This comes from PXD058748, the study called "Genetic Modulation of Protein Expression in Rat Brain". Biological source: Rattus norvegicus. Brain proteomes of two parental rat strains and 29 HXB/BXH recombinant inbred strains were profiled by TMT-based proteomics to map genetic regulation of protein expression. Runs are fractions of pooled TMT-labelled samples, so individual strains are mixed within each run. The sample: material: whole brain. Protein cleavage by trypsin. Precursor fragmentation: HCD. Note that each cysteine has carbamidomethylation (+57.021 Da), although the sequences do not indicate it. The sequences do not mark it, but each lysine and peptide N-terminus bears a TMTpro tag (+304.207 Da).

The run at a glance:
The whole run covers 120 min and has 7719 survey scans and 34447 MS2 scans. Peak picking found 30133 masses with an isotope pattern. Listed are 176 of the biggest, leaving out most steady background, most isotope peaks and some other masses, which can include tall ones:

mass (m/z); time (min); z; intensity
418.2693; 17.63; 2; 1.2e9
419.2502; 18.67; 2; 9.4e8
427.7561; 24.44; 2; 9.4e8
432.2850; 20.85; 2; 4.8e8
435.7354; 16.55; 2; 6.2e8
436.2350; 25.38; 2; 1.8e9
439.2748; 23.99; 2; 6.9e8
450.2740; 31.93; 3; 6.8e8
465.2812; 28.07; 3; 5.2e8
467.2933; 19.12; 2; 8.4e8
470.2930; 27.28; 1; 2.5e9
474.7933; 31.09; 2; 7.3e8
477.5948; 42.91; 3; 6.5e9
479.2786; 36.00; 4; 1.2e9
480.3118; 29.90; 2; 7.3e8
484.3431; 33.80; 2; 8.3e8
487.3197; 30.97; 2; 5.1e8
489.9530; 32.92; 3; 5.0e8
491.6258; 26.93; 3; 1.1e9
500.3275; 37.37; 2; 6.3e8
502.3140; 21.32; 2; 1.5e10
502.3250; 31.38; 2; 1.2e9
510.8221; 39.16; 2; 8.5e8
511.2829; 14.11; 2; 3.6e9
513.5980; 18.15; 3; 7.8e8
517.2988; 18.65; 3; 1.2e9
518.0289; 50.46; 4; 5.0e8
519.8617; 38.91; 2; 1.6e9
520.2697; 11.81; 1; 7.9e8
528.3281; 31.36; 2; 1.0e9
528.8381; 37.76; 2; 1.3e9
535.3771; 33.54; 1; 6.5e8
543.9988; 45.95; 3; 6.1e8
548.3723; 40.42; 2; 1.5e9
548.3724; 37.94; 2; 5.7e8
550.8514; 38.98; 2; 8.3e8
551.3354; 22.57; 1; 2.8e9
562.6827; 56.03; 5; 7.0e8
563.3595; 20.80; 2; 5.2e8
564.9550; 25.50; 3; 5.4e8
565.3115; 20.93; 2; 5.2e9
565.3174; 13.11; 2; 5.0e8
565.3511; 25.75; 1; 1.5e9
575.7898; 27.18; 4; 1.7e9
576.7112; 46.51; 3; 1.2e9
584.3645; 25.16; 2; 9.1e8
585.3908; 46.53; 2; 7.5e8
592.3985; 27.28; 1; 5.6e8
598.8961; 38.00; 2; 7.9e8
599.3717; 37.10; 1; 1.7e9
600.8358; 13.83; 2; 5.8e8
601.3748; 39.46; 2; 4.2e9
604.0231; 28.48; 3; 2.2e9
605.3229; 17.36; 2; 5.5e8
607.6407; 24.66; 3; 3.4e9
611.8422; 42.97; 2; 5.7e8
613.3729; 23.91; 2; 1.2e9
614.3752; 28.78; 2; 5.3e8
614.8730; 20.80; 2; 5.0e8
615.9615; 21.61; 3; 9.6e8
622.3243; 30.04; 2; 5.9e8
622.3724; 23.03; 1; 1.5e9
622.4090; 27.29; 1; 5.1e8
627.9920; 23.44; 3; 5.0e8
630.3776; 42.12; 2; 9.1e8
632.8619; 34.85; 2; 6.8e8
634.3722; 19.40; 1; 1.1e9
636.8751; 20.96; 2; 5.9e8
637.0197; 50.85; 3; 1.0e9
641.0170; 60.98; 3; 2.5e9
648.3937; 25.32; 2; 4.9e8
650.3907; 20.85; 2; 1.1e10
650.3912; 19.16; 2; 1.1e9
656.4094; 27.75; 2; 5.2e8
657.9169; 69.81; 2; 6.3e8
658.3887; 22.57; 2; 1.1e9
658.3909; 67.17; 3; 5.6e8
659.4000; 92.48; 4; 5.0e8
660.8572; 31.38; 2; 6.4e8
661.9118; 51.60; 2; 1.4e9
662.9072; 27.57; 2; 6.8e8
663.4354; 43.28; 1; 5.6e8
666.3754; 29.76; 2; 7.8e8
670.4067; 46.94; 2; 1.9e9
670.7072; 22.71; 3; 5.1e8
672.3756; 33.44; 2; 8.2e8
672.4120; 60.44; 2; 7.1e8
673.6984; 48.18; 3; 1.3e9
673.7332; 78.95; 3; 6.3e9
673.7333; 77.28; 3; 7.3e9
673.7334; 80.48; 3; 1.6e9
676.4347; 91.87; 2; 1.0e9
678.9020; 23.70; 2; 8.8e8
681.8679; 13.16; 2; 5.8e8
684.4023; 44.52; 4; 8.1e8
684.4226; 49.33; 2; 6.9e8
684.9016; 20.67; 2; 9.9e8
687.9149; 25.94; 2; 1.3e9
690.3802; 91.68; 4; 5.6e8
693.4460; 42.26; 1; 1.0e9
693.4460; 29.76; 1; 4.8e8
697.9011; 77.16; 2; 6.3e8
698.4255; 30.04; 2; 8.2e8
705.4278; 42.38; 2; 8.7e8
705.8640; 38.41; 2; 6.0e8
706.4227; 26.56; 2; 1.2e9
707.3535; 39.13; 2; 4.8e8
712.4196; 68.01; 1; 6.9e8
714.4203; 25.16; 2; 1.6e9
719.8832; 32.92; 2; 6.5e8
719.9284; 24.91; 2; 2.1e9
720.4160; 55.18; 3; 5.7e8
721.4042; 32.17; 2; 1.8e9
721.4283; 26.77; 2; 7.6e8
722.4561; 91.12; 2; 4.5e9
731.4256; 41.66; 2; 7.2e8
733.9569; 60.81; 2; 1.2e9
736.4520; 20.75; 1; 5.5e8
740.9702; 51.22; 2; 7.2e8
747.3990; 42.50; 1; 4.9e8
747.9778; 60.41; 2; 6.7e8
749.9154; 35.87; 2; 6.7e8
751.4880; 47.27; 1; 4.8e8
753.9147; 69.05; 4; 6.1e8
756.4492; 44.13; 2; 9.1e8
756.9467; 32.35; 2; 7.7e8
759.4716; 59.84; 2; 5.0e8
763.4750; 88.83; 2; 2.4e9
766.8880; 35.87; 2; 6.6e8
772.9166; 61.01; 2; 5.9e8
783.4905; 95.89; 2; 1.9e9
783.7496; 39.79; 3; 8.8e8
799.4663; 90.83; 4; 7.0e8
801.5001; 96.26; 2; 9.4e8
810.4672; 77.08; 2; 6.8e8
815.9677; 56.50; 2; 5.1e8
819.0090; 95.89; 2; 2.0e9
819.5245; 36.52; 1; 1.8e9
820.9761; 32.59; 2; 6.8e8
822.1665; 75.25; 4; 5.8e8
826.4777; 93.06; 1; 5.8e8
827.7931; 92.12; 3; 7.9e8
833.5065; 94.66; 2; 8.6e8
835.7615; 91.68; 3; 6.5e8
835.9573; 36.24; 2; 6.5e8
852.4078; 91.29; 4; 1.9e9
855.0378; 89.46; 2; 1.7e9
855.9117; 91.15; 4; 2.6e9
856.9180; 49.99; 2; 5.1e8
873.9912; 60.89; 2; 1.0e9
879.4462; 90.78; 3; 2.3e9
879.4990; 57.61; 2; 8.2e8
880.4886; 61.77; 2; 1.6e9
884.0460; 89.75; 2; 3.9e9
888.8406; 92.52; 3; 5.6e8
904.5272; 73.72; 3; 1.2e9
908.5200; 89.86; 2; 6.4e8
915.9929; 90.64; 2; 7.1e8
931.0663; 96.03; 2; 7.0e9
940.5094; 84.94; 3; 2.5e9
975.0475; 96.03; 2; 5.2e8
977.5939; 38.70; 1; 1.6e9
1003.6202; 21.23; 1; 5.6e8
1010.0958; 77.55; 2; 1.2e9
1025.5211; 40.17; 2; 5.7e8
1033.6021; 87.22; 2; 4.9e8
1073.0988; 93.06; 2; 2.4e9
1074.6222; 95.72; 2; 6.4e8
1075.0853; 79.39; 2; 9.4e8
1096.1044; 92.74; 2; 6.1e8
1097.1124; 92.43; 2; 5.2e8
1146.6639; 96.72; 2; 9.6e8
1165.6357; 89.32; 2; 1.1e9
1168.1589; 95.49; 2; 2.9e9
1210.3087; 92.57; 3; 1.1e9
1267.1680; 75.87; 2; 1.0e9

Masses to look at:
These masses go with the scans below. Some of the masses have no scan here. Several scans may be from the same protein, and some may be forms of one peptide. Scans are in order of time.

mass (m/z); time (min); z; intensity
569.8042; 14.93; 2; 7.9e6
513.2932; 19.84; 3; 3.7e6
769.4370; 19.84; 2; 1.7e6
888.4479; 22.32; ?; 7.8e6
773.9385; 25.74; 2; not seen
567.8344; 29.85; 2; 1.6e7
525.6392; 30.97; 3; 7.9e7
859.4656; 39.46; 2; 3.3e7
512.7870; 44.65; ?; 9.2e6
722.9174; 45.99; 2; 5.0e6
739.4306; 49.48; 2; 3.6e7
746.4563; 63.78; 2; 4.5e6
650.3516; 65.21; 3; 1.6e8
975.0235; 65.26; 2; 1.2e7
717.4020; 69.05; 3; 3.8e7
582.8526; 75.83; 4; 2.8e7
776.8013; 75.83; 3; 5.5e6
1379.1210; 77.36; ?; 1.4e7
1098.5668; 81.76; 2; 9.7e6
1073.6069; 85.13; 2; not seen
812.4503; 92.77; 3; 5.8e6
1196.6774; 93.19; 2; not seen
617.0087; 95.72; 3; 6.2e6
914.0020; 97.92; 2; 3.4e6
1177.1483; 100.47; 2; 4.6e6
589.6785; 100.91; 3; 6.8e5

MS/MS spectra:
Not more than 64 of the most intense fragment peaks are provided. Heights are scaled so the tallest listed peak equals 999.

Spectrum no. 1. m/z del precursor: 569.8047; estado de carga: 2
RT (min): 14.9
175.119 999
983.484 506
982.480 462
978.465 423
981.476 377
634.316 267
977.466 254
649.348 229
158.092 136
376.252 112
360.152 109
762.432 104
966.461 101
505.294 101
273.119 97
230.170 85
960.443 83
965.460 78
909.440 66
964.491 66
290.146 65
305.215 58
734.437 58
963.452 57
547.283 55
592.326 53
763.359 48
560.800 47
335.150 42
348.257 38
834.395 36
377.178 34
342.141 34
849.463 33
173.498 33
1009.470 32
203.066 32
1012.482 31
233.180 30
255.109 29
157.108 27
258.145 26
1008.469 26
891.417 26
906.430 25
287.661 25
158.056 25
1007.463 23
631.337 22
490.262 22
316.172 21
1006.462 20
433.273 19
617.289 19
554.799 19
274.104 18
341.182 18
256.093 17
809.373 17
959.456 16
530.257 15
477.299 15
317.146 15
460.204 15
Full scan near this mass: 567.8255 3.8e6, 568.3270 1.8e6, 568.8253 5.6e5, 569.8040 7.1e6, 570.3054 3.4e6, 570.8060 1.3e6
Fragment matches: y1 +R = 175.119; y2 +D = 290.146; y3 +S = 377.178; y4 +L = 490.262; y5 +G = 547.283; y6 +S = 634.316; y7 +E = 763.359; b1 +A = 376.252; b2 +E = 505.294; b3 +S = 592.326; b4 +G = 649.348; b5 +L = 762.432; b6 +S = 849.463; b7 +D = 964.491; y1-H2O = 157.108; y1-NH3 = 158.092; y2-NH3 = 273.119; y3-NH3 = 360.152; y5-NH3 = 530.257; y6-NH3 = 617.289; b4-H2O = 631.337; a1 = 348.257; a2 = 477.299; a5 = 734.437; precursor-H2O^2 = 560.800; internal SD = 203.066; internal ESG-H2O = 256.093; internal SGL = 258.145; internal ESG = 274.104; tag ion = 305.215
Proposed peptides: {"AESGLSDR": 0.99}

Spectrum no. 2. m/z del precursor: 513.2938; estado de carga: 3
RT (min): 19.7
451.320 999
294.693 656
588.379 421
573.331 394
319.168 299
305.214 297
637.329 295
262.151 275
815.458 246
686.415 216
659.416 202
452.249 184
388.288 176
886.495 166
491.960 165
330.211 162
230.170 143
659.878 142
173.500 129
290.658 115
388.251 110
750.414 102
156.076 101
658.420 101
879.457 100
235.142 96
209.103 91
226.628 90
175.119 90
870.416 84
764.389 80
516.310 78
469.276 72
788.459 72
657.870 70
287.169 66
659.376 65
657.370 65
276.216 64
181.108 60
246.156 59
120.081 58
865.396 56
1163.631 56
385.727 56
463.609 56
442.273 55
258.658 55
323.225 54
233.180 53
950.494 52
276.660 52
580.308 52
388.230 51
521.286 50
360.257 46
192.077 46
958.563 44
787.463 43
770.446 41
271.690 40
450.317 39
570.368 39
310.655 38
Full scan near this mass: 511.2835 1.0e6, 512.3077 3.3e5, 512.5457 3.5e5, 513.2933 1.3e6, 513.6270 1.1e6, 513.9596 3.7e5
Fragment matches: y1 +K = 451.320; y2 +H = 588.379; y2^2 = 294.693; y3 +A = 659.416; y3^2 = 330.211; y4 +E = 788.459; y6 +GL = 958.563; b1 +M(+15.99) = 452.249; b2 +Q = 580.308; b3 +G = 637.329; b4 +L = 750.414; b5 +E = 879.457; b6 +A = 950.494; y2-H2O = 570.368; y4-H2O = 770.446; y4-H2O^2 = 385.727; y5-H2O^2 = 442.273; b2-CH4SO = 516.310; b3-CH4SO = 573.331; b4-CH4SO = 686.415; b5-CH4SO = 815.458; b6-CH4SO = 886.495; precursor-CH4SO^3 = 491.960; internal AH-CO = 181.108; internal AH = 209.103; tag ion = 305.214
Proposed peptides: {"M(+15.99)QGLEAHK": 0.99}

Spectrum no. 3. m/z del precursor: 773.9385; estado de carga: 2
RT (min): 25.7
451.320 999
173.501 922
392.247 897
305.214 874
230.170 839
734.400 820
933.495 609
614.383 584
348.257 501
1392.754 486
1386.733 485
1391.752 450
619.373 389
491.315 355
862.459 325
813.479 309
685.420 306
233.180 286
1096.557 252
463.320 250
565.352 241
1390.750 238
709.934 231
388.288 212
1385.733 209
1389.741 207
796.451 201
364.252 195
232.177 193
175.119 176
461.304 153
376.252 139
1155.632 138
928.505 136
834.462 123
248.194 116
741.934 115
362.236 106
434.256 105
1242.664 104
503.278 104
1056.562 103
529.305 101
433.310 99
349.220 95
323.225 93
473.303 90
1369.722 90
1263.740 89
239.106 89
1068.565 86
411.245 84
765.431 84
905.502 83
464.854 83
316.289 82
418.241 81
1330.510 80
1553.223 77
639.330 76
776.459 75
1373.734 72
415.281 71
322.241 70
Fragment matches: y1 +K = 451.320; y2 +Y = 614.383; y3 +A = 685.420; y4 +Q = 813.479; y5 +D = 928.505; y6 +Q = 1056.562; y7 +V = 1155.632; b1 +S = 392.247; b2 +V = 491.315; b3 +Q = 619.373; b4 +D = 734.400; b5 +Q = 862.459; b6 +A = 933.495; b7 +Y = 1096.557; y1-H2O = 433.310; y4-NH3 = 796.451; b2-H2O = 473.303; a1 = 364.252; a2 = 463.320; a5 = 834.462; a6 = 905.502; a7 = 1068.565; precursor-NH3^2 = 765.431; tag ion = 305.214
Proposed peptides: {"SVQDQAYK": 0.99}

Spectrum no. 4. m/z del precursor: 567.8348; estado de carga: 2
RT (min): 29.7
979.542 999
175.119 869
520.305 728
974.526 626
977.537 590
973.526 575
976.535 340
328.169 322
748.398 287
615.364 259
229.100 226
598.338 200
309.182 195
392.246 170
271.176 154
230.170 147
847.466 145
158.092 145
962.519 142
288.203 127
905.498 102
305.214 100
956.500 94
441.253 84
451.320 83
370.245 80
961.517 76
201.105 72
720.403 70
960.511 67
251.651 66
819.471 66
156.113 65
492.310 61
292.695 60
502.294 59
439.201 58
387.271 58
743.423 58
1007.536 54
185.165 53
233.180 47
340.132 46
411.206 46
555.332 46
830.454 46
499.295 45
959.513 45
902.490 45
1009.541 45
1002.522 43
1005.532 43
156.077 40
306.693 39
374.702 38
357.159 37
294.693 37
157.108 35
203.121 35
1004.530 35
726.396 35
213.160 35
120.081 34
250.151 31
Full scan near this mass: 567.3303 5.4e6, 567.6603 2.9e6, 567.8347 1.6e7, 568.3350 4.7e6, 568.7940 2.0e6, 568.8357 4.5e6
Fragment matches: y1 +R = 175.119; y2 +L = 288.203; y3 +V = 387.271; y5 +PM = 615.364; y6 +Q = 743.423; b1 +S = 392.246; b2 +Q = 520.305; b4 +PM = 748.398; b5 +V = 847.466; y1-H2O = 157.108; y1-NH3 = 158.092; y2-NH3 = 271.176; y3-NH3 = 370.245; y5-NH3 = 598.338; y6-NH3 = 726.396; b2-H2O = 502.294; a2 = 492.310; a4 = 720.403; a5 = 819.471; internal PMV = 328.169; internal QPM = 357.159; internal PMVL = 441.253; tag ion = 305.214
Proposed peptides: {"SQPMVLR": 0.99}

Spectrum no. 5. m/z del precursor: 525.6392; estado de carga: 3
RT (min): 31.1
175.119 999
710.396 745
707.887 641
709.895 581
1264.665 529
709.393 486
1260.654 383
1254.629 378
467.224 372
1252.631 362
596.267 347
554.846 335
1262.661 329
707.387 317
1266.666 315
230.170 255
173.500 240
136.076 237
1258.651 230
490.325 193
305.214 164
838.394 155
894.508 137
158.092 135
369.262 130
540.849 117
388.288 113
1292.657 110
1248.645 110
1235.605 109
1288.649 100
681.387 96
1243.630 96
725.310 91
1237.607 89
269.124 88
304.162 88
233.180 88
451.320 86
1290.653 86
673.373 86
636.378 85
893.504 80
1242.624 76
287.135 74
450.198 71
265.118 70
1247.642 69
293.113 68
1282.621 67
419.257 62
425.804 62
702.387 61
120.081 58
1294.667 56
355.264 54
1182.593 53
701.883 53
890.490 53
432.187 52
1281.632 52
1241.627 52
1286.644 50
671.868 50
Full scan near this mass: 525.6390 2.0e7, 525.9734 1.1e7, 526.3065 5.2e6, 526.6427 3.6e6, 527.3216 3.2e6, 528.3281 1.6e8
Fragment matches: y1 +R = 175.119; y2 +E = 304.162; y3 +Y = 467.224; y4 +E = 596.267; y5 +E = 725.310; y6 +L = 838.394; b1^2 +K = 369.262; b2^2 +L = 425.804; b3^2 +E = 490.325; b4^2 +E = 554.846; b5^2 +Y = 636.378; y1-NH3 = 158.092; y2-NH3 = 287.135; y3-NH3 = 450.198; imm(Y) = 136.076; tag ion = 305.214
Proposed peptides: {"KLEEYER": 0.99}

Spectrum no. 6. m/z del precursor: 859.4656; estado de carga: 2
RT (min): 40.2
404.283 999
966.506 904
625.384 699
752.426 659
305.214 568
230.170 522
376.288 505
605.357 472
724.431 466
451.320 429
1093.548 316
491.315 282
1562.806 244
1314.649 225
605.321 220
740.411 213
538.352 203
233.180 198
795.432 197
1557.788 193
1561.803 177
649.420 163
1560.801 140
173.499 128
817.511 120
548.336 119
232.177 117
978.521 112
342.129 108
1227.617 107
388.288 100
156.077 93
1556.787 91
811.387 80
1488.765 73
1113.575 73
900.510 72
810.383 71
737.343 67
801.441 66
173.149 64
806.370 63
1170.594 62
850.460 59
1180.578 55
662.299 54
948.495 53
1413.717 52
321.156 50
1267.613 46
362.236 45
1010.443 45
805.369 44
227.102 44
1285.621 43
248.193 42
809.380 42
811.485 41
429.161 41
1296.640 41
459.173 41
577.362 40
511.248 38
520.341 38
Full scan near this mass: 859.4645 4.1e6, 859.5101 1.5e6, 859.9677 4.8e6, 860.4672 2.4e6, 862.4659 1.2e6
Fragment matches: y1 +K = 451.320; y2 +S = 538.352; y3 +S = 625.384; y4 +D = 740.411; y6 +PE = 966.506; y7 +F = 1113.575; y8 +G = 1170.594; y9 +G = 1227.617; y10 +S = 1314.649; b1 +V = 404.283; b2 +S = 491.315; b3 +G = 548.336; b4 +G = 605.357; b5 +F = 752.426; b7 +PE = 978.521; b8 +D = 1093.548; b9 +S = 1180.578; b10 +S = 1267.613; y6-H2O = 948.495; y10-H2O = 1296.640; a1 = 376.288; a3 = 520.341; a4 = 577.362; a5 = 724.431; precursor-H2O^2 = 850.460; internal PE = 227.102; internal PED = 342.129; internal PEDS = 429.161; tag ion = 305.214
Proposed peptides: {"VSGGFPEDSSK": 0.99}
Looks chimeric with: GQDPVVPAPTK (2+), giving b3 = 605.321; y3 = 649.420; b5 = 801.441; y5 = 817.511; b6 = 900.510

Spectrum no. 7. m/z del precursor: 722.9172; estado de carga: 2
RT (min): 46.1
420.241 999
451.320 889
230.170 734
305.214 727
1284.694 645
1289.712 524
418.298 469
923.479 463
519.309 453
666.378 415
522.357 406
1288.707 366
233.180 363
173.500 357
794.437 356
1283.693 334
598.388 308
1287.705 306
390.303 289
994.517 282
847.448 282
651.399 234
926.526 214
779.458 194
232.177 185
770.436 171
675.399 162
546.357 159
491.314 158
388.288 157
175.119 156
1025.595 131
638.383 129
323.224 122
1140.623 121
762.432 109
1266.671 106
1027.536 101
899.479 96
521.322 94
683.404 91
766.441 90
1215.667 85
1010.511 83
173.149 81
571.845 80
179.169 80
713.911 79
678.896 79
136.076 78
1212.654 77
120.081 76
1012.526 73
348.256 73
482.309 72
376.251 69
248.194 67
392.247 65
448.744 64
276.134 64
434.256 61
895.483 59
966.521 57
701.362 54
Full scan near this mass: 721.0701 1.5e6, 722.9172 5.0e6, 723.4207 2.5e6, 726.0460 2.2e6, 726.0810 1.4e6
Fragment matches: y1 +K = 451.320; y2 +F = 598.388; y4 +GD = 770.436; y5 +E = 899.479; y6 +Q = 1027.536; b1 +I = 418.298; b2 +Q = 546.357; b3 +E = 675.399; b5 +GD = 847.448; b6 +F = 994.517; y6-NH3 = 1010.511; a1 = 390.303; a6 = 966.521; precursor-H2O^2 = 713.911; imm(F) = 120.081; tag ion = 305.214
Proposed peptides: {"IQEGDFK": 0.95}

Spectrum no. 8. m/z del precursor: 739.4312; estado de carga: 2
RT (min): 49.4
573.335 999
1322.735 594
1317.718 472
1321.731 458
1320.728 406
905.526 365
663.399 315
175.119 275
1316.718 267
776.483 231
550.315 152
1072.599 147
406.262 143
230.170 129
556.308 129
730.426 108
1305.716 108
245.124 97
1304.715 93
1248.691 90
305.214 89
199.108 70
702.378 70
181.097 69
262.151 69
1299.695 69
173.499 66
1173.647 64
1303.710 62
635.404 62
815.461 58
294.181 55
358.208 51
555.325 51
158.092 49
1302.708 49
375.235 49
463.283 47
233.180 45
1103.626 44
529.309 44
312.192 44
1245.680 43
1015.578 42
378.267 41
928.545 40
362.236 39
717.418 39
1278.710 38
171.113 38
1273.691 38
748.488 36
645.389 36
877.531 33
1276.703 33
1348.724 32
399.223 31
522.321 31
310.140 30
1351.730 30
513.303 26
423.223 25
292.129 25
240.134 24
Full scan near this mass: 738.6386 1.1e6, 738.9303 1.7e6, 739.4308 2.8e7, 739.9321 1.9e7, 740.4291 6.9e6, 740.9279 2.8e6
Fragment matches: y1 +R = 175.119; y2 +S = 262.151; y3 +I = 375.235; y5 +PT = 573.335; y6 +E = 702.378; y7 +I = 815.461; y8 +L = 928.545; y9 +S = 1015.578; y10 +G = 1072.599; b1 +T = 406.262; b2 +G = 463.283; b3 +S = 550.315; b4 +L = 663.399; b5 +I = 776.483; b6 +E = 905.526; b8 +PT = 1103.626; y1-NH3 = 158.092; y2-NH3 = 245.124; y3-NH3 = 358.208; y5-H2O = 555.325; y5-NH3 = 556.308; b4-H2O = 645.389; a1 = 378.267; a3 = 522.321; a4 = 635.404; a5 = 748.488; a6 = 877.531; precursor-H2O^2 = 730.426; internal PT-CO = 171.113; internal PT-H2O = 181.097; internal PT = 199.108; internal PTI-H2O = 294.181; internal PTI = 312.192; internal PTIS = 399.223; tag ion = 305.214
Proposed peptides: {"TGSLIEPTISR": 0.99}

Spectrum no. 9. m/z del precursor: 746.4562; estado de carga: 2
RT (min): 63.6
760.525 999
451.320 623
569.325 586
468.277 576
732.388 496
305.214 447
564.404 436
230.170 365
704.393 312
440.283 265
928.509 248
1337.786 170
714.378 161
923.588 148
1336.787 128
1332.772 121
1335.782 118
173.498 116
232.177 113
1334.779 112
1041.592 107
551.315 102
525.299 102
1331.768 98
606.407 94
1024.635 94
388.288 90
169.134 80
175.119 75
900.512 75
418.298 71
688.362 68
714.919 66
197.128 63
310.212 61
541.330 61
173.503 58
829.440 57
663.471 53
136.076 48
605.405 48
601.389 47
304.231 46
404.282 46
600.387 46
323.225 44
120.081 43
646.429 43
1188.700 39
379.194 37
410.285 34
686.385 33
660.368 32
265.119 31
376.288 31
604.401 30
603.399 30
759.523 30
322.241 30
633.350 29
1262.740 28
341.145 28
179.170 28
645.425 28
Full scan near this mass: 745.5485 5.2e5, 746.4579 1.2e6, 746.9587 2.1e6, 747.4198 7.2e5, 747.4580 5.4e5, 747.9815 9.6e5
Fragment matches: y1 +K = 451.320; y2 +L = 564.404; y3 +V = 663.471; y4 +P = 760.525; y5 +Y = 923.588; y6 +T = 1024.635; b1 +Y = 468.277; b2 +T = 569.325; b3 +Y = 732.388; b4 +P = 829.440; b5 +V = 928.509; b6 +L = 1041.592; b2-H2O = 551.315; b3-H2O = 714.378; a1 = 440.283; a2 = 541.330; a3 = 704.393; a5 = 900.512; internal PV-CO = 169.134; internal PV = 197.128; internal TY = 265.119; internal PVL = 310.212; imm(Y) = 136.076; tag ion = 305.214
Proposed peptides: {"YTYPVLK": 0.99}

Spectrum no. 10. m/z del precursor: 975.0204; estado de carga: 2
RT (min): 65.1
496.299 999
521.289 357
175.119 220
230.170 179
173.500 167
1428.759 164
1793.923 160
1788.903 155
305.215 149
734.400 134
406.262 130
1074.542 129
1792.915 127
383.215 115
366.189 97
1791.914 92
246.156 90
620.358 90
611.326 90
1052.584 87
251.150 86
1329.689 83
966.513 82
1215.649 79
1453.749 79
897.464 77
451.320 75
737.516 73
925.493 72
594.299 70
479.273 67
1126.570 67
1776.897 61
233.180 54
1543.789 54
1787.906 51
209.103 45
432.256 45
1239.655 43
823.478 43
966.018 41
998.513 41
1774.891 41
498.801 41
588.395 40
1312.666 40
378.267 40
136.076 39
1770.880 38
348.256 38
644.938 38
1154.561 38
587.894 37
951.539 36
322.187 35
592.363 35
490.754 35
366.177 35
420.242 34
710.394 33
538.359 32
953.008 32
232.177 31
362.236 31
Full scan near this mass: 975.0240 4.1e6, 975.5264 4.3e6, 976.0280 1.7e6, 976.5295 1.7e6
Fragment matches: y1 +R = 175.119; y2 +A = 246.156; y3 +H = 383.215; y4 +L = 496.299; y5 +D = 611.326; y6 +V = 710.394; y7 +L = 823.478; y8 +Q = 951.539; y9 +T = 1052.584; y10 +Y = 1215.649; y11 +N = 1329.689; y12 +V = 1428.759; y13 +D = 1543.789; b1 +T = 406.262; b2 +D = 521.289; b3 +V = 620.358; b4 +N = 734.400; b5 +Y = 897.464; b6 +T = 998.513; b7 +Q = 1126.570; b8 +L = 1239.655; b10 +VD = 1453.749; y3-NH3 = 366.189; y4-NH3 = 479.273; y5-NH3 = 594.299; y11-NH3 = 1312.666; a1 = 378.267; a3 = 592.363; precursor-H2O^2 = 966.018; precursor-NH3^2 = 966.513; internal HA = 209.103; internal LH = 251.150; internal LHA = 322.187; internal DLH = 366.177; imm(Y) = 136.076; tag ion = 305.215
Proposed peptides: {"TDVNYTQLVDLHAR": 0.99}

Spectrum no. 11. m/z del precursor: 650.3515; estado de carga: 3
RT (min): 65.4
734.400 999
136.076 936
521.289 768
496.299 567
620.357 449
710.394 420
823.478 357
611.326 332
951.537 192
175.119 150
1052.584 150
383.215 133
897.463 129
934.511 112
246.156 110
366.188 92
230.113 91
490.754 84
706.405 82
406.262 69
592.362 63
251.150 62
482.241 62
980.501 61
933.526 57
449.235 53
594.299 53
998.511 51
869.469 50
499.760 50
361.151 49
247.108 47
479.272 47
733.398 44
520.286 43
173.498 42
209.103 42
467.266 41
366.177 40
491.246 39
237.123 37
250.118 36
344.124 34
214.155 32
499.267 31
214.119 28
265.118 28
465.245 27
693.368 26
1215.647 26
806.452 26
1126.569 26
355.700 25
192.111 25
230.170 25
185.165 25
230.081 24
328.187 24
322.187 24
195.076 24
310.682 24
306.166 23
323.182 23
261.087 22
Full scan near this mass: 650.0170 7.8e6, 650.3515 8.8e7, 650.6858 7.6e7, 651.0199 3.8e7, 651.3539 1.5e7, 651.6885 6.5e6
Same neutral mass as scan 10, in a different charge state and at about the same time. Recurring here: that scan's y3, y4, y5, y6, y7, y8, y9 and y10.
Fragment matches: y1 +R = 175.119; y2 +A = 246.156; y3 +H = 383.215; y3^2 = 192.111; y4 +L = 496.299; y5 +D = 611.326; y5^2 = 306.166; y6 +V = 710.394; y6^2 = 355.700; y7 +L = 823.478; y8 +Q = 951.537; y9 +T = 1052.584; y10 +Y = 1215.647; b1 +T = 406.262; b2 +D = 521.289; b3 +V = 620.357; b4 +N = 734.400; b5 +Y = 897.463; b6 +T = 998.511; b7 +Q = 1126.569; y3-NH3 = 366.188; y4-NH3 = 479.272; y5-NH3 = 594.299; y6-NH3 = 693.368; y7-NH3 = 806.452; y8-H2O = 933.526; y8-NH3 = 934.511; y8-H2O^2 = 467.266; b6-H2O = 980.501; a3 = 592.362; a4 = 706.405; a5 = 869.469; internal HA = 209.103; internal VN = 214.119; internal TQ = 230.113; internal YT-CO = 237.123; internal YT-H2O = 247.108; internal LH = 251.150; internal YT = 265.118; internal LHA = 322.187; internal LVD = 328.187; internal DLH = 366.177; internal VDLH = 465.245; imm(Y) = 136.076
Proposed peptides: {"TDVNYTQLVDLHAR": 0.99}

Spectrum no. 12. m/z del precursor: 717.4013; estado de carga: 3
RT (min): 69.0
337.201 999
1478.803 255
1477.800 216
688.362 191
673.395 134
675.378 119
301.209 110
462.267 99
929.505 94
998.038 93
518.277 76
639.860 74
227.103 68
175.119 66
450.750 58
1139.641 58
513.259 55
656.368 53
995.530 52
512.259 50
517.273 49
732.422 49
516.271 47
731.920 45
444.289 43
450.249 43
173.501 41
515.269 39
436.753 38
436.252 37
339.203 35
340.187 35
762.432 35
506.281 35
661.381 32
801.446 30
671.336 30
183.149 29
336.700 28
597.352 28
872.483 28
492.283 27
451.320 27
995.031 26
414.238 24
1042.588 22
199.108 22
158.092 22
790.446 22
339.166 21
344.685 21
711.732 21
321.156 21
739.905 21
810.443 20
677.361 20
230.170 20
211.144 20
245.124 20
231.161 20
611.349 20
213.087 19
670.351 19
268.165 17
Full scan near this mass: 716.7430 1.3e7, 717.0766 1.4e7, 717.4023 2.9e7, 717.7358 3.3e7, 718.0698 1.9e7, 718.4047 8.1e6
Fragment matches: y1 +R = 175.119; y4 +LSS = 462.267; y6 +PE = 688.362; y6^2 = 344.685; y7 +I = 801.446; y8 +A = 872.483; y9 +G = 929.505; y10 +L = 1042.588; y11 +P = 1139.641; y15 = 1477.800; b1^2 +R = 231.161; b3 +PD = 673.395; b3^2 = 337.201; b5^2 +PG = 414.238; b7^2 +PS = 506.281; b9^2 +PL = 611.349; b10^2 +G = 639.860; b11^2 +A = 675.378; b12^2 +I = 731.920; y1-NH3 = 158.092; y2-NH3 = 245.124; y6-H2O = 670.351; y6-NH3 = 671.336; b3-NH3 = 656.368; b5-NH3 = 810.443; precursor-NH3^3 = 711.732; internal PL-CO = 183.149; internal PE-CO = 199.108; internal PL = 211.144; internal PD = 213.087; internal PE = 227.103; internal PLG = 268.165; internal PGPS = 339.166; internal PLGA = 339.203; internal IPE = 340.187; b12^2 13C = 732.422; y15 13C = 1478.803
Proposed peptides: {"RPDPGPSPLGAIPELSSR": 0.99}

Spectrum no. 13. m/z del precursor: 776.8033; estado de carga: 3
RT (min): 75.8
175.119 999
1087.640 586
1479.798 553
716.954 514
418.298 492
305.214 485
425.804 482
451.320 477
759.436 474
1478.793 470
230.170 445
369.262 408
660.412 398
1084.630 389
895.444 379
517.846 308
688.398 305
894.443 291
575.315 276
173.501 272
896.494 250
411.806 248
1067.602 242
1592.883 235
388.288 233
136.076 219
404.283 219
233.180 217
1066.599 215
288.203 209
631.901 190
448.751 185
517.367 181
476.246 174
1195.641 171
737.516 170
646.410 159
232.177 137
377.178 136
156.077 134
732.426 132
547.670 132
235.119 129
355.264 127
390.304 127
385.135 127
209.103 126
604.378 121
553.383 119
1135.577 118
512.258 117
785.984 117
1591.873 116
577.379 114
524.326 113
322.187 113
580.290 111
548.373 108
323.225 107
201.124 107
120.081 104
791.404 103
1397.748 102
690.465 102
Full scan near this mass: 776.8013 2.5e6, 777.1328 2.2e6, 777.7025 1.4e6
Fragment matches: y1 +R = 175.119; y3 +SD = 377.178; y4 +V = 476.246; y5 +V = 575.315; y6 +I = 688.398; y7 +A = 759.436; y8 +H = 896.494; y8^2 = 448.751; y10 +GL = 1066.599; y11 +E = 1195.641; y14 +PSV = 1478.793; y15 +L = 1591.873; b1 +K = 737.516; b1^2 = 369.262; b2^2 +L = 425.804; b4^2 +PS = 517.846; b6^2 +VE = 631.901; b7^2 +G = 660.412; b8^2 +L = 716.954; internal LHA = 322.187; tag ion = 305.214; y10 13C = 1067.602; y14 13C = 1479.798
Proposed peptides: {"KLPSVEGLHAIVVSDR": 0.99}

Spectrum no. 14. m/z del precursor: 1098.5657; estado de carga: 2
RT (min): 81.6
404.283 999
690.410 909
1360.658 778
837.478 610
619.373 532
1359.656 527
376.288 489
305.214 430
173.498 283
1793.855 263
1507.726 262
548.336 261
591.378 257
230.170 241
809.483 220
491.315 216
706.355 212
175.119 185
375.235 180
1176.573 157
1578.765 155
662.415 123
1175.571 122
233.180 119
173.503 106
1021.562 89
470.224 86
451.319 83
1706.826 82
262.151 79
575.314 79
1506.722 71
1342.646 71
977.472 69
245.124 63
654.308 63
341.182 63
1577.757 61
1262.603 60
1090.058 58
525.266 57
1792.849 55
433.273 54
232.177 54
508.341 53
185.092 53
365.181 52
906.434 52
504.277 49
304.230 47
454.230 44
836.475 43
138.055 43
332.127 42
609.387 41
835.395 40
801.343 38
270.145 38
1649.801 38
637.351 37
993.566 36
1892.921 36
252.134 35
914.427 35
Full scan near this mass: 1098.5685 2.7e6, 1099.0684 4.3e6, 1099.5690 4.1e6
Fragment matches: y1 +R = 175.119; y2 +S = 262.151; y3 +I = 375.235; y4 +E = 504.277; y5 +A = 575.314; y6 +M = 706.355; y7 +E = 835.395; y8 +A = 906.434; y9 +A = 977.472; y11 +PT = 1175.571; y12 +S = 1262.603; y13 +P = 1359.656; y14 +F = 1506.722; y15 +A = 1577.757; y18 +SGA = 1792.849; b1 +V = 404.283; b2 +S = 491.315; b3 +G = 548.336; b4 +A = 619.373; b5 +A = 690.410; b6 +F = 837.478; b8 +PS = 1021.562; y2-NH3 = 245.124; a1 = 376.288; a4 = 591.378; a5 = 662.415; a6 = 809.483; a8 = 993.566; precursor-NH3^2 = 1090.058; internal PS = 185.092; internal PTA-H2O = 252.134; internal PTA = 270.145; internal AEM = 332.127; internal PTAA = 341.182; internal PSPTA = 454.230; internal PTAAE = 470.224; internal PSPTAA = 525.266; tag ion = 305.214; y11 13C = 1176.573; y13 13C = 1360.658
Proposed peptides: {"VSGAAFPSPTAAEMAEISR": 0.99}

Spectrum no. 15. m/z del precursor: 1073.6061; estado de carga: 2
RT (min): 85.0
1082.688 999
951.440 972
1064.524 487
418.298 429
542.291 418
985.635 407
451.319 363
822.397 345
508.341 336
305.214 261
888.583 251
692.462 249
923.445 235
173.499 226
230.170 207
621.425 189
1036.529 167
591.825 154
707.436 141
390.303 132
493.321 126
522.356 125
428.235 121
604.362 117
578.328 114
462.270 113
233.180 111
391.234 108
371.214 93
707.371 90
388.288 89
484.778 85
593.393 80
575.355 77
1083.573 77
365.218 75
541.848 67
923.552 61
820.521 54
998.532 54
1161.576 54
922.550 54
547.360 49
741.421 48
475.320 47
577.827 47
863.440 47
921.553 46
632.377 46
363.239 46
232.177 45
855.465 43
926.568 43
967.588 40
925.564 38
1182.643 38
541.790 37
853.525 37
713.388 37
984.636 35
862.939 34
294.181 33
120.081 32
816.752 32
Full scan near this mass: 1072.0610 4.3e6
Fragment matches: y1 +K = 451.319; y2 +G = 508.341; y3 +L = 621.425; y4 +A = 692.462; y6 +PV = 888.583; y7 +P = 985.635; y7^2 = 493.321; y8 +P = 1082.688; y8^2 = 541.848; b1 +I = 418.298; b2 +C = 578.328; b3 +E = 707.371; b4 +D = 822.397; b5 +E = 951.440; b6 +I = 1064.524; b7 +P = 1161.576; a1 = 390.303; a5 = 923.445; a6 = 1036.529; internal PPV = 294.181; internal PPVA = 365.218; internal PPPV = 391.234; internal PPPVA = 462.270; internal PPPVAL = 575.355; tag ion = 305.214
Proposed peptides: {"ICEDEIPPPVALGK": 0.99}

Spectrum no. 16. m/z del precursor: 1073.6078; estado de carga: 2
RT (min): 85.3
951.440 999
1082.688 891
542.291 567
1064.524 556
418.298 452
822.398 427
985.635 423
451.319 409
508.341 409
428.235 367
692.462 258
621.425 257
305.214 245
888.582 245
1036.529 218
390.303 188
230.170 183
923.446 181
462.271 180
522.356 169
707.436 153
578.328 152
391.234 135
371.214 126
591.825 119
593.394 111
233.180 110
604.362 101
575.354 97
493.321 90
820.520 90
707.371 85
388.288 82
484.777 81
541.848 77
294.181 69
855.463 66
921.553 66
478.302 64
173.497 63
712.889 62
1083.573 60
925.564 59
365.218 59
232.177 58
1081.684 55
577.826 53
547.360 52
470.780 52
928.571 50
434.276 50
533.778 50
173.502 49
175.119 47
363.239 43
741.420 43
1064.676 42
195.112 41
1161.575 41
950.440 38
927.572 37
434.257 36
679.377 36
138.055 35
The same precursor as scan 15 and at about the same time. The peaks in common include that scan's y2, y3, y4, y6, y7, y7^2, y8 and y8^2.
Fragment matches: y1 +K = 451.319; y2 +G = 508.341; y3 +L = 621.425; y4 +A = 692.462; y6 +PV = 888.582; y7 +P = 985.635; y7^2 = 493.321; y8 +P = 1082.688; y8^2 = 541.848; b1 +I = 418.298; b2 +C = 578.328; b3 +E = 707.371; b4 +D = 822.398; b5 +E = 951.440; b6 +I = 1064.524; b7 +P = 1161.575; a1 = 390.303; a3 = 679.377; a5 = 923.446; a6 = 1036.529; internal PP = 195.112; internal PPV = 294.181; internal PPVA = 365.218; internal PPPV = 391.234; internal PPPVA = 462.271; internal PPVAL = 478.302; internal PPPVAL = 575.354; tag ion = 305.214
Proposed peptides: {"ICEDEIPPPVALGK": 0.99}

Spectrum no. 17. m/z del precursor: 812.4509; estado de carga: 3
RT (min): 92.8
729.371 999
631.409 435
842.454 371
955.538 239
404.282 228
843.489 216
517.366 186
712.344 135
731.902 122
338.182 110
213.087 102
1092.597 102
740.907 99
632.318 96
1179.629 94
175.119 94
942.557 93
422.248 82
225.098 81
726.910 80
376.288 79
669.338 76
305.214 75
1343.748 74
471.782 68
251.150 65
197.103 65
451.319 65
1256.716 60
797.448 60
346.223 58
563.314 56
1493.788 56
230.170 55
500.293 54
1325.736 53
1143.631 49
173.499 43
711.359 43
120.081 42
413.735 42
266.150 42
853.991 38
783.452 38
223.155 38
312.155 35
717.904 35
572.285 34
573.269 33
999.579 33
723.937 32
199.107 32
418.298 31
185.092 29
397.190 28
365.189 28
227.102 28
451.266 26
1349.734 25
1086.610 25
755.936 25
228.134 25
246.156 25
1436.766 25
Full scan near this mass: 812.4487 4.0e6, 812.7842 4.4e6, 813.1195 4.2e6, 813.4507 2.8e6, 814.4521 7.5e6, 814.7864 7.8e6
Fragment matches: y1 +R = 175.119; y2 +A = 246.156; y6 = 632.318; y7 +P = 729.371; y7^2 = 365.189; y8 +L = 842.454; y9 +L = 955.538; y10 +H = 1092.597; y11 +S = 1179.629; y13 +GL = 1349.734; y14 +S = 1436.766; y15 +G = 1493.788; b1 +V = 404.282; b2 +I = 517.366; b3 +N = 631.409; b5 +PD = 843.489; b6 +V = 942.557; b7 +G = 999.579; b8 +S = 1086.610; b9 +G = 1143.631; b10 +L = 1256.716; b11 +S = 1343.748; b12^2 +H = 740.907; b13^2 +L = 797.448; b14^2 +L = 853.991; y7-H2O = 711.359; y7-NH3 = 712.344; b11-H2O = 1325.736; b12-H2O^2 = 731.902; a1 = 376.288; internal PD-CO = 185.092; internal SH-CO = 197.103; internal PD = 213.087; internal HL-CO = 223.155; internal SH = 225.098; internal IN = 228.134; internal HL = 251.150; internal PPA = 266.150; internal PDV = 312.155; internal LSH = 338.182; internal PPAM = 397.190; internal LSHL = 451.266; tag ion = 305.214
Proposed peptides: {"VINPDVGSGLSHLLPPAMSAR": 0.99}

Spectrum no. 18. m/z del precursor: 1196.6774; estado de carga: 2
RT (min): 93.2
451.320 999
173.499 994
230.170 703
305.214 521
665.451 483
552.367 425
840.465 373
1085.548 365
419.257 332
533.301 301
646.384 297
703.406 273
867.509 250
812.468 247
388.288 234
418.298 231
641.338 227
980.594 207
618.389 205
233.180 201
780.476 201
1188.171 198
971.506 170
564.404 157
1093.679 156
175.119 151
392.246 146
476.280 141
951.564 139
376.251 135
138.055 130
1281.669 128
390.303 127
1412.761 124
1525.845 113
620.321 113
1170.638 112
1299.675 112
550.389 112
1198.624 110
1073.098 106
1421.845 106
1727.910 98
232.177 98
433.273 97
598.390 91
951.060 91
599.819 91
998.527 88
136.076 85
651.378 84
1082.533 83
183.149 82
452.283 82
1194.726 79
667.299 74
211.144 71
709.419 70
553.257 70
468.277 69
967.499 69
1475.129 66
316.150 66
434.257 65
Fragment matches: y1 +K = 451.320; y2 +T = 552.367; y3 +L = 665.451; y4 +D = 780.476; y5 +S = 867.509; y6 +L = 980.594; y7 +L = 1093.679; y8 +T = 1194.726; y10 +NI = 1421.845; b1 +N = 419.257; b2 +G = 476.280; b3 +G = 533.301; b4 +L = 646.384; b5 +G = 703.406; b6 +H = 840.465; b7 +M = 971.506; b8 +N = 1085.548; b9 +I = 1198.624; b9^2 = 599.819; b10 +T = 1299.675; b11 +L = 1412.761; b12 +L = 1525.845; b14 +SD = 1727.910; b10-H2O = 1281.669; b10-H2O^2 = 641.338; a4 = 618.389; a6 = 812.468; a9 = 1170.638; precursor-NH3^2 = 1188.171; internal LSD = 316.150; tag ion = 305.214
Proposed peptides: {"NGGLGHMNITLLSDLTK": 0.99}

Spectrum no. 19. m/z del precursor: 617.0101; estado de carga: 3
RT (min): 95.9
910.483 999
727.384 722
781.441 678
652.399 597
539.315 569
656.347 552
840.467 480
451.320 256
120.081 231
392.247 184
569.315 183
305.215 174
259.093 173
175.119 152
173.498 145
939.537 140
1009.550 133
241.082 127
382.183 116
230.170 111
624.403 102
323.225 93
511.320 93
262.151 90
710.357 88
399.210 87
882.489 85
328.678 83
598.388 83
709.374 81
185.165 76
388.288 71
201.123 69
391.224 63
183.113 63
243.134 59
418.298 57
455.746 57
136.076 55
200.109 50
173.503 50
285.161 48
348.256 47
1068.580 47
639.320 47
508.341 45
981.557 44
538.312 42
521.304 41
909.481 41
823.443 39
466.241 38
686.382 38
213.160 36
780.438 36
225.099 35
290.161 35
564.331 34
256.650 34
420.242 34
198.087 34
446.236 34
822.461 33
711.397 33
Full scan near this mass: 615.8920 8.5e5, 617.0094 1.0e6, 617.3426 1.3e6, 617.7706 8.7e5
Fragment matches: y1 +R = 175.119; y2 +S = 262.151; y3 +H = 399.210; y3^2 = 200.109; y4^2 +L = 256.650; y5 +G = 569.315; y5^2 = 285.161; y6 +S = 656.347; y6^2 = 328.678; y7 +A = 727.384; y8 +L = 840.467; y9 +V = 939.537; y10 +E = 1068.580; b1 +S = 392.247; b2 +F = 539.315; b3 +L = 652.399; b4 +E = 781.441; b5 +E = 910.483; b6 +V = 1009.550; y3-NH3 = 382.183; y6-NH3 = 639.320; y7-H2O = 709.374; y7-NH3 = 710.357; y8-H2O = 822.461; y8-NH3 = 823.443; b2-H2O = 521.304; a2 = 511.320; a3 = 624.403; a5 = 882.489; a6 = 981.557; internal VL-CO = 185.165; internal VL = 213.160; internal HS = 225.099; internal EE-H2O = 241.082; internal LE = 243.134; internal EE = 259.093; imm(F) = 120.081; tag ion = 305.215
Proposed peptides: {"SFLEEVLASGLHSR": 0.99}

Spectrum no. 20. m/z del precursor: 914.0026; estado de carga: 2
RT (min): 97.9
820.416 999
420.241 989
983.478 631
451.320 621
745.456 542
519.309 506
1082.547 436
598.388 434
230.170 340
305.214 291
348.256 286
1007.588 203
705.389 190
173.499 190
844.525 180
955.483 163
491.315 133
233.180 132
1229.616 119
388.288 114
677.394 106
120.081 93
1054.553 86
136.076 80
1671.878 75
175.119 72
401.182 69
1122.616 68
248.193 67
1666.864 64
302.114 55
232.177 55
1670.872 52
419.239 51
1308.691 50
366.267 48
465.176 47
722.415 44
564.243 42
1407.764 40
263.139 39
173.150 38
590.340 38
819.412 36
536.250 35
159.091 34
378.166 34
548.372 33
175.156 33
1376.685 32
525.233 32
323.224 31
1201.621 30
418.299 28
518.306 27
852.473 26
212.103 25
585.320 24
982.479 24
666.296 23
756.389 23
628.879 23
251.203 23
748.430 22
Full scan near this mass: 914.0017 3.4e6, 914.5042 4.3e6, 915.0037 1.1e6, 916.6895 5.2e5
Fragment matches: y1 +K = 451.320; y2 +F = 598.388; y3 +F = 745.456; y4 +V = 844.525; y5 +Y = 1007.588; y6 +D = 1122.616; y7 +W = 1308.691; y8 +V = 1407.764; b1 +D = 420.241; b2 +V = 519.309; b3 +W = 705.389; b4 +D = 820.416; b5 +Y = 983.478; b6 +V = 1082.547; b7 +F = 1229.616; b8 +F = 1376.685; a2 = 491.315; a3 = 677.394; a5 = 955.483; a6 = 1054.553; a7 = 1201.621; internal YV = 263.139; internal WD = 302.114; internal DYV = 378.166; internal VWD = 401.182; internal WDY = 465.176; internal DYVF = 525.233; internal VWDY = 564.243; imm(F) = 120.081; imm(Y) = 136.076; imm(W) = 159.091; tag ion = 305.214
Proposed peptides: {"DVWDYVFFK": 0.99}

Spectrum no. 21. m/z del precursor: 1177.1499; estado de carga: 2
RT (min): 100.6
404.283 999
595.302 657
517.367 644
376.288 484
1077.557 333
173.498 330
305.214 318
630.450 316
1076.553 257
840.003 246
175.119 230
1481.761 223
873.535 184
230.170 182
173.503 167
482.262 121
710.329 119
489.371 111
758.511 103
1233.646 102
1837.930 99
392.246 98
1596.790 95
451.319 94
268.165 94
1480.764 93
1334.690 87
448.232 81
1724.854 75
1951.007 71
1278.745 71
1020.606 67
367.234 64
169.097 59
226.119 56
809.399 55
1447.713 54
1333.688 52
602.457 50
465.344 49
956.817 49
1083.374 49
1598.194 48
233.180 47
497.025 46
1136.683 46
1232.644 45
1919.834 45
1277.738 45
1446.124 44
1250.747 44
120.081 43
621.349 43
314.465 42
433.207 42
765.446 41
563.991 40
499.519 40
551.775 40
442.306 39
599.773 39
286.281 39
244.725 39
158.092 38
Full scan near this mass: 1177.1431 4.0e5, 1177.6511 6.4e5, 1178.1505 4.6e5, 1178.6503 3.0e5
Fragment matches: y1 +R = 175.119; y4 +AAM = 448.232; y5 +F = 595.302; y6 +D = 710.329; y7 +V = 809.399; y10 +PAV = 1076.553; y12 +GV = 1232.644; y13 +T = 1333.688; y14 +F = 1480.764; b1 +V = 404.283; b2 +I = 517.367; b3 +L = 630.450; b4 +Q = 758.511; b5 +D = 873.535; b6 +F = 1020.606; b9 +TGV = 1277.738; y1-NH3 = 158.092; a1 = 376.288; a2 = 489.371; a3 = 602.457; internal PA = 169.097; internal VPA = 268.165; internal VPAV = 367.234; internal VDFA = 433.207; internal PAVVD = 482.262; imm(F) = 120.081; tag ion = 305.214; y10 13C = 1077.557
Proposed peptides: {"VILQDFTGVPAVVDFAAMR": 0.99}

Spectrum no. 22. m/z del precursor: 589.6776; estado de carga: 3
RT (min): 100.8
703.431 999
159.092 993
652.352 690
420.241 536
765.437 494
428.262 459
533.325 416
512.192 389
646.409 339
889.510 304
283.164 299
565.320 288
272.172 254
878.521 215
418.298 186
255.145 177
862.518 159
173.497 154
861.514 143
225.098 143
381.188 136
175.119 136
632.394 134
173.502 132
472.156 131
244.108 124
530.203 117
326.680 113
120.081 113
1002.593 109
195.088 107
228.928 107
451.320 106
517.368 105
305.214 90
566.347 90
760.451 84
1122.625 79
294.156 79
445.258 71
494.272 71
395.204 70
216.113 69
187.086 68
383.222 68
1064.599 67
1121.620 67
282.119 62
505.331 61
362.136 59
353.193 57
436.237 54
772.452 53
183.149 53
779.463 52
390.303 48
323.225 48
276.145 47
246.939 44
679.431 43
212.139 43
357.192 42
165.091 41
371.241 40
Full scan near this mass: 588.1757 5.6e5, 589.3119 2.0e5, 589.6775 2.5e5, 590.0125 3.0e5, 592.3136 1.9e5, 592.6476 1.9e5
Fragment matches: y1 +R = 175.119; y2 +P = 272.172; y3 +V = 371.241; y4 +G = 428.262; y5 +H = 565.320; y5^2 = 283.164; y6 +S = 652.352; y6^2 = 326.680; y7 +L = 765.437; y7^2 = 383.222; y8 +L = 878.521; y9 +W = 1064.599; y10 +G = 1121.620; b1 +D = 420.241; b2 +L = 533.325; b3 +L = 646.409; b4 +G = 703.431; b5 +W = 889.510; b6 +L = 1002.593; y2-NH3 = 255.145; a2 = 505.331; a5 = 861.514; internal HG = 195.088; internal GW-CO = 216.113; internal SH = 225.098; internal GW = 244.108; internal SHG = 282.119; internal HGV = 294.156; internal LGW = 357.192; internal SHGV = 381.188; internal LSHG = 395.204; imm(W) = 159.092; tag ion = 305.214; y10 13C = 1122.625
Proposed peptides: {"DLLGWLLSHGVPR": 0.99}

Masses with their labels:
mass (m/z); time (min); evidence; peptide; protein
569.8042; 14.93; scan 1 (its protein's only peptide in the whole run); AESGLSDR; Them6 (rests on one peptide)
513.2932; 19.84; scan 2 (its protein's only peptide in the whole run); M(+15.99)QGLEAHK; Slc25a1 (rests on one peptide)
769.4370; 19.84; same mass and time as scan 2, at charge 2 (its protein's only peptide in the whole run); M(+15.99)QGLEAHK; Slc25a1 (rests on one peptide)
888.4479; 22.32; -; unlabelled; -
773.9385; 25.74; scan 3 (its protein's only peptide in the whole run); SVQDQAYK; Nrg2 (rests on one peptide)
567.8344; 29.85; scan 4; SQPMVLR; Syngap1
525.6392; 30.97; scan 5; KLEEYER; Syngap1
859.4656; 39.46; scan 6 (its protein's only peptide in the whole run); VSGGFPEDSSK; Stx7 (rests on one peptide)
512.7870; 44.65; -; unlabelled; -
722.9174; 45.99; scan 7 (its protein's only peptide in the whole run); IQEGDFK; Lrrn1 (rests on one peptide)
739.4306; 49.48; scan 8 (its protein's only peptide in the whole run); TGSLIEPTISR; Ppfia2 (rests on one peptide)
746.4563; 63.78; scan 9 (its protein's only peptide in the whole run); YTYPVLK; Kcnip1 (rests on one peptide)
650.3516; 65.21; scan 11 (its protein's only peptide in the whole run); TDVNYTQLVDLHAR; Gpx4 (rests on one peptide)
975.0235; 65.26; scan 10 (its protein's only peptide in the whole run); TDVNYTQLVDLHAR; Gpx4 (rests on one peptide)
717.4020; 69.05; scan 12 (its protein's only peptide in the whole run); RPDPGPSPLGAIPELSSR; Iqsec1 (rests on one peptide)
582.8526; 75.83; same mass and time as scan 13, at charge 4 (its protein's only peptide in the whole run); KLPSVEGLHAIVVSDR; Lamtor3 (rests on one peptide)
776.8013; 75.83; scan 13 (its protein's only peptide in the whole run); KLPSVEGLHAIVVSDR; Lamtor3 (rests on one peptide)
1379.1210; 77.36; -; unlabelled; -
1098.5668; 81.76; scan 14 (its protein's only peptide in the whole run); VSGAAFPSPTAAEMAEISR; Mff (rests on one peptide)
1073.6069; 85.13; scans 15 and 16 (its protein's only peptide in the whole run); ICEDEIPPPVALGK; Cc2d1b (rests on one peptide)
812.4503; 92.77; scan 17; VINPDVGSGLSHLLPPAMSAR; Ccdc22
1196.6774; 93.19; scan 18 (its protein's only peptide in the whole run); NGGLGHMNITLLSDLTK; Prdx3 (rests on one peptide)
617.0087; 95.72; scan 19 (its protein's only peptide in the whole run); SFLEEVLASGLHSR; Vps45 (rests on one peptide)
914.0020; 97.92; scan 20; DVWDYVFFK; Lars1
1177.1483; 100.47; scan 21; VILQDFTGVPAVVDFAAMR; Aco1
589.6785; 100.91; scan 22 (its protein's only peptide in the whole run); DLLGWLLSHGVPR; Fv1 (rests on one peptide)

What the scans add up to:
- Scans 4 and 5: 2 peptides of Ras/Rap GTPase-activating protein SynGAP (Syngap1, Q9QUH6). These scans cover residues 743-749 and 1215-1221 of its 1308 residues.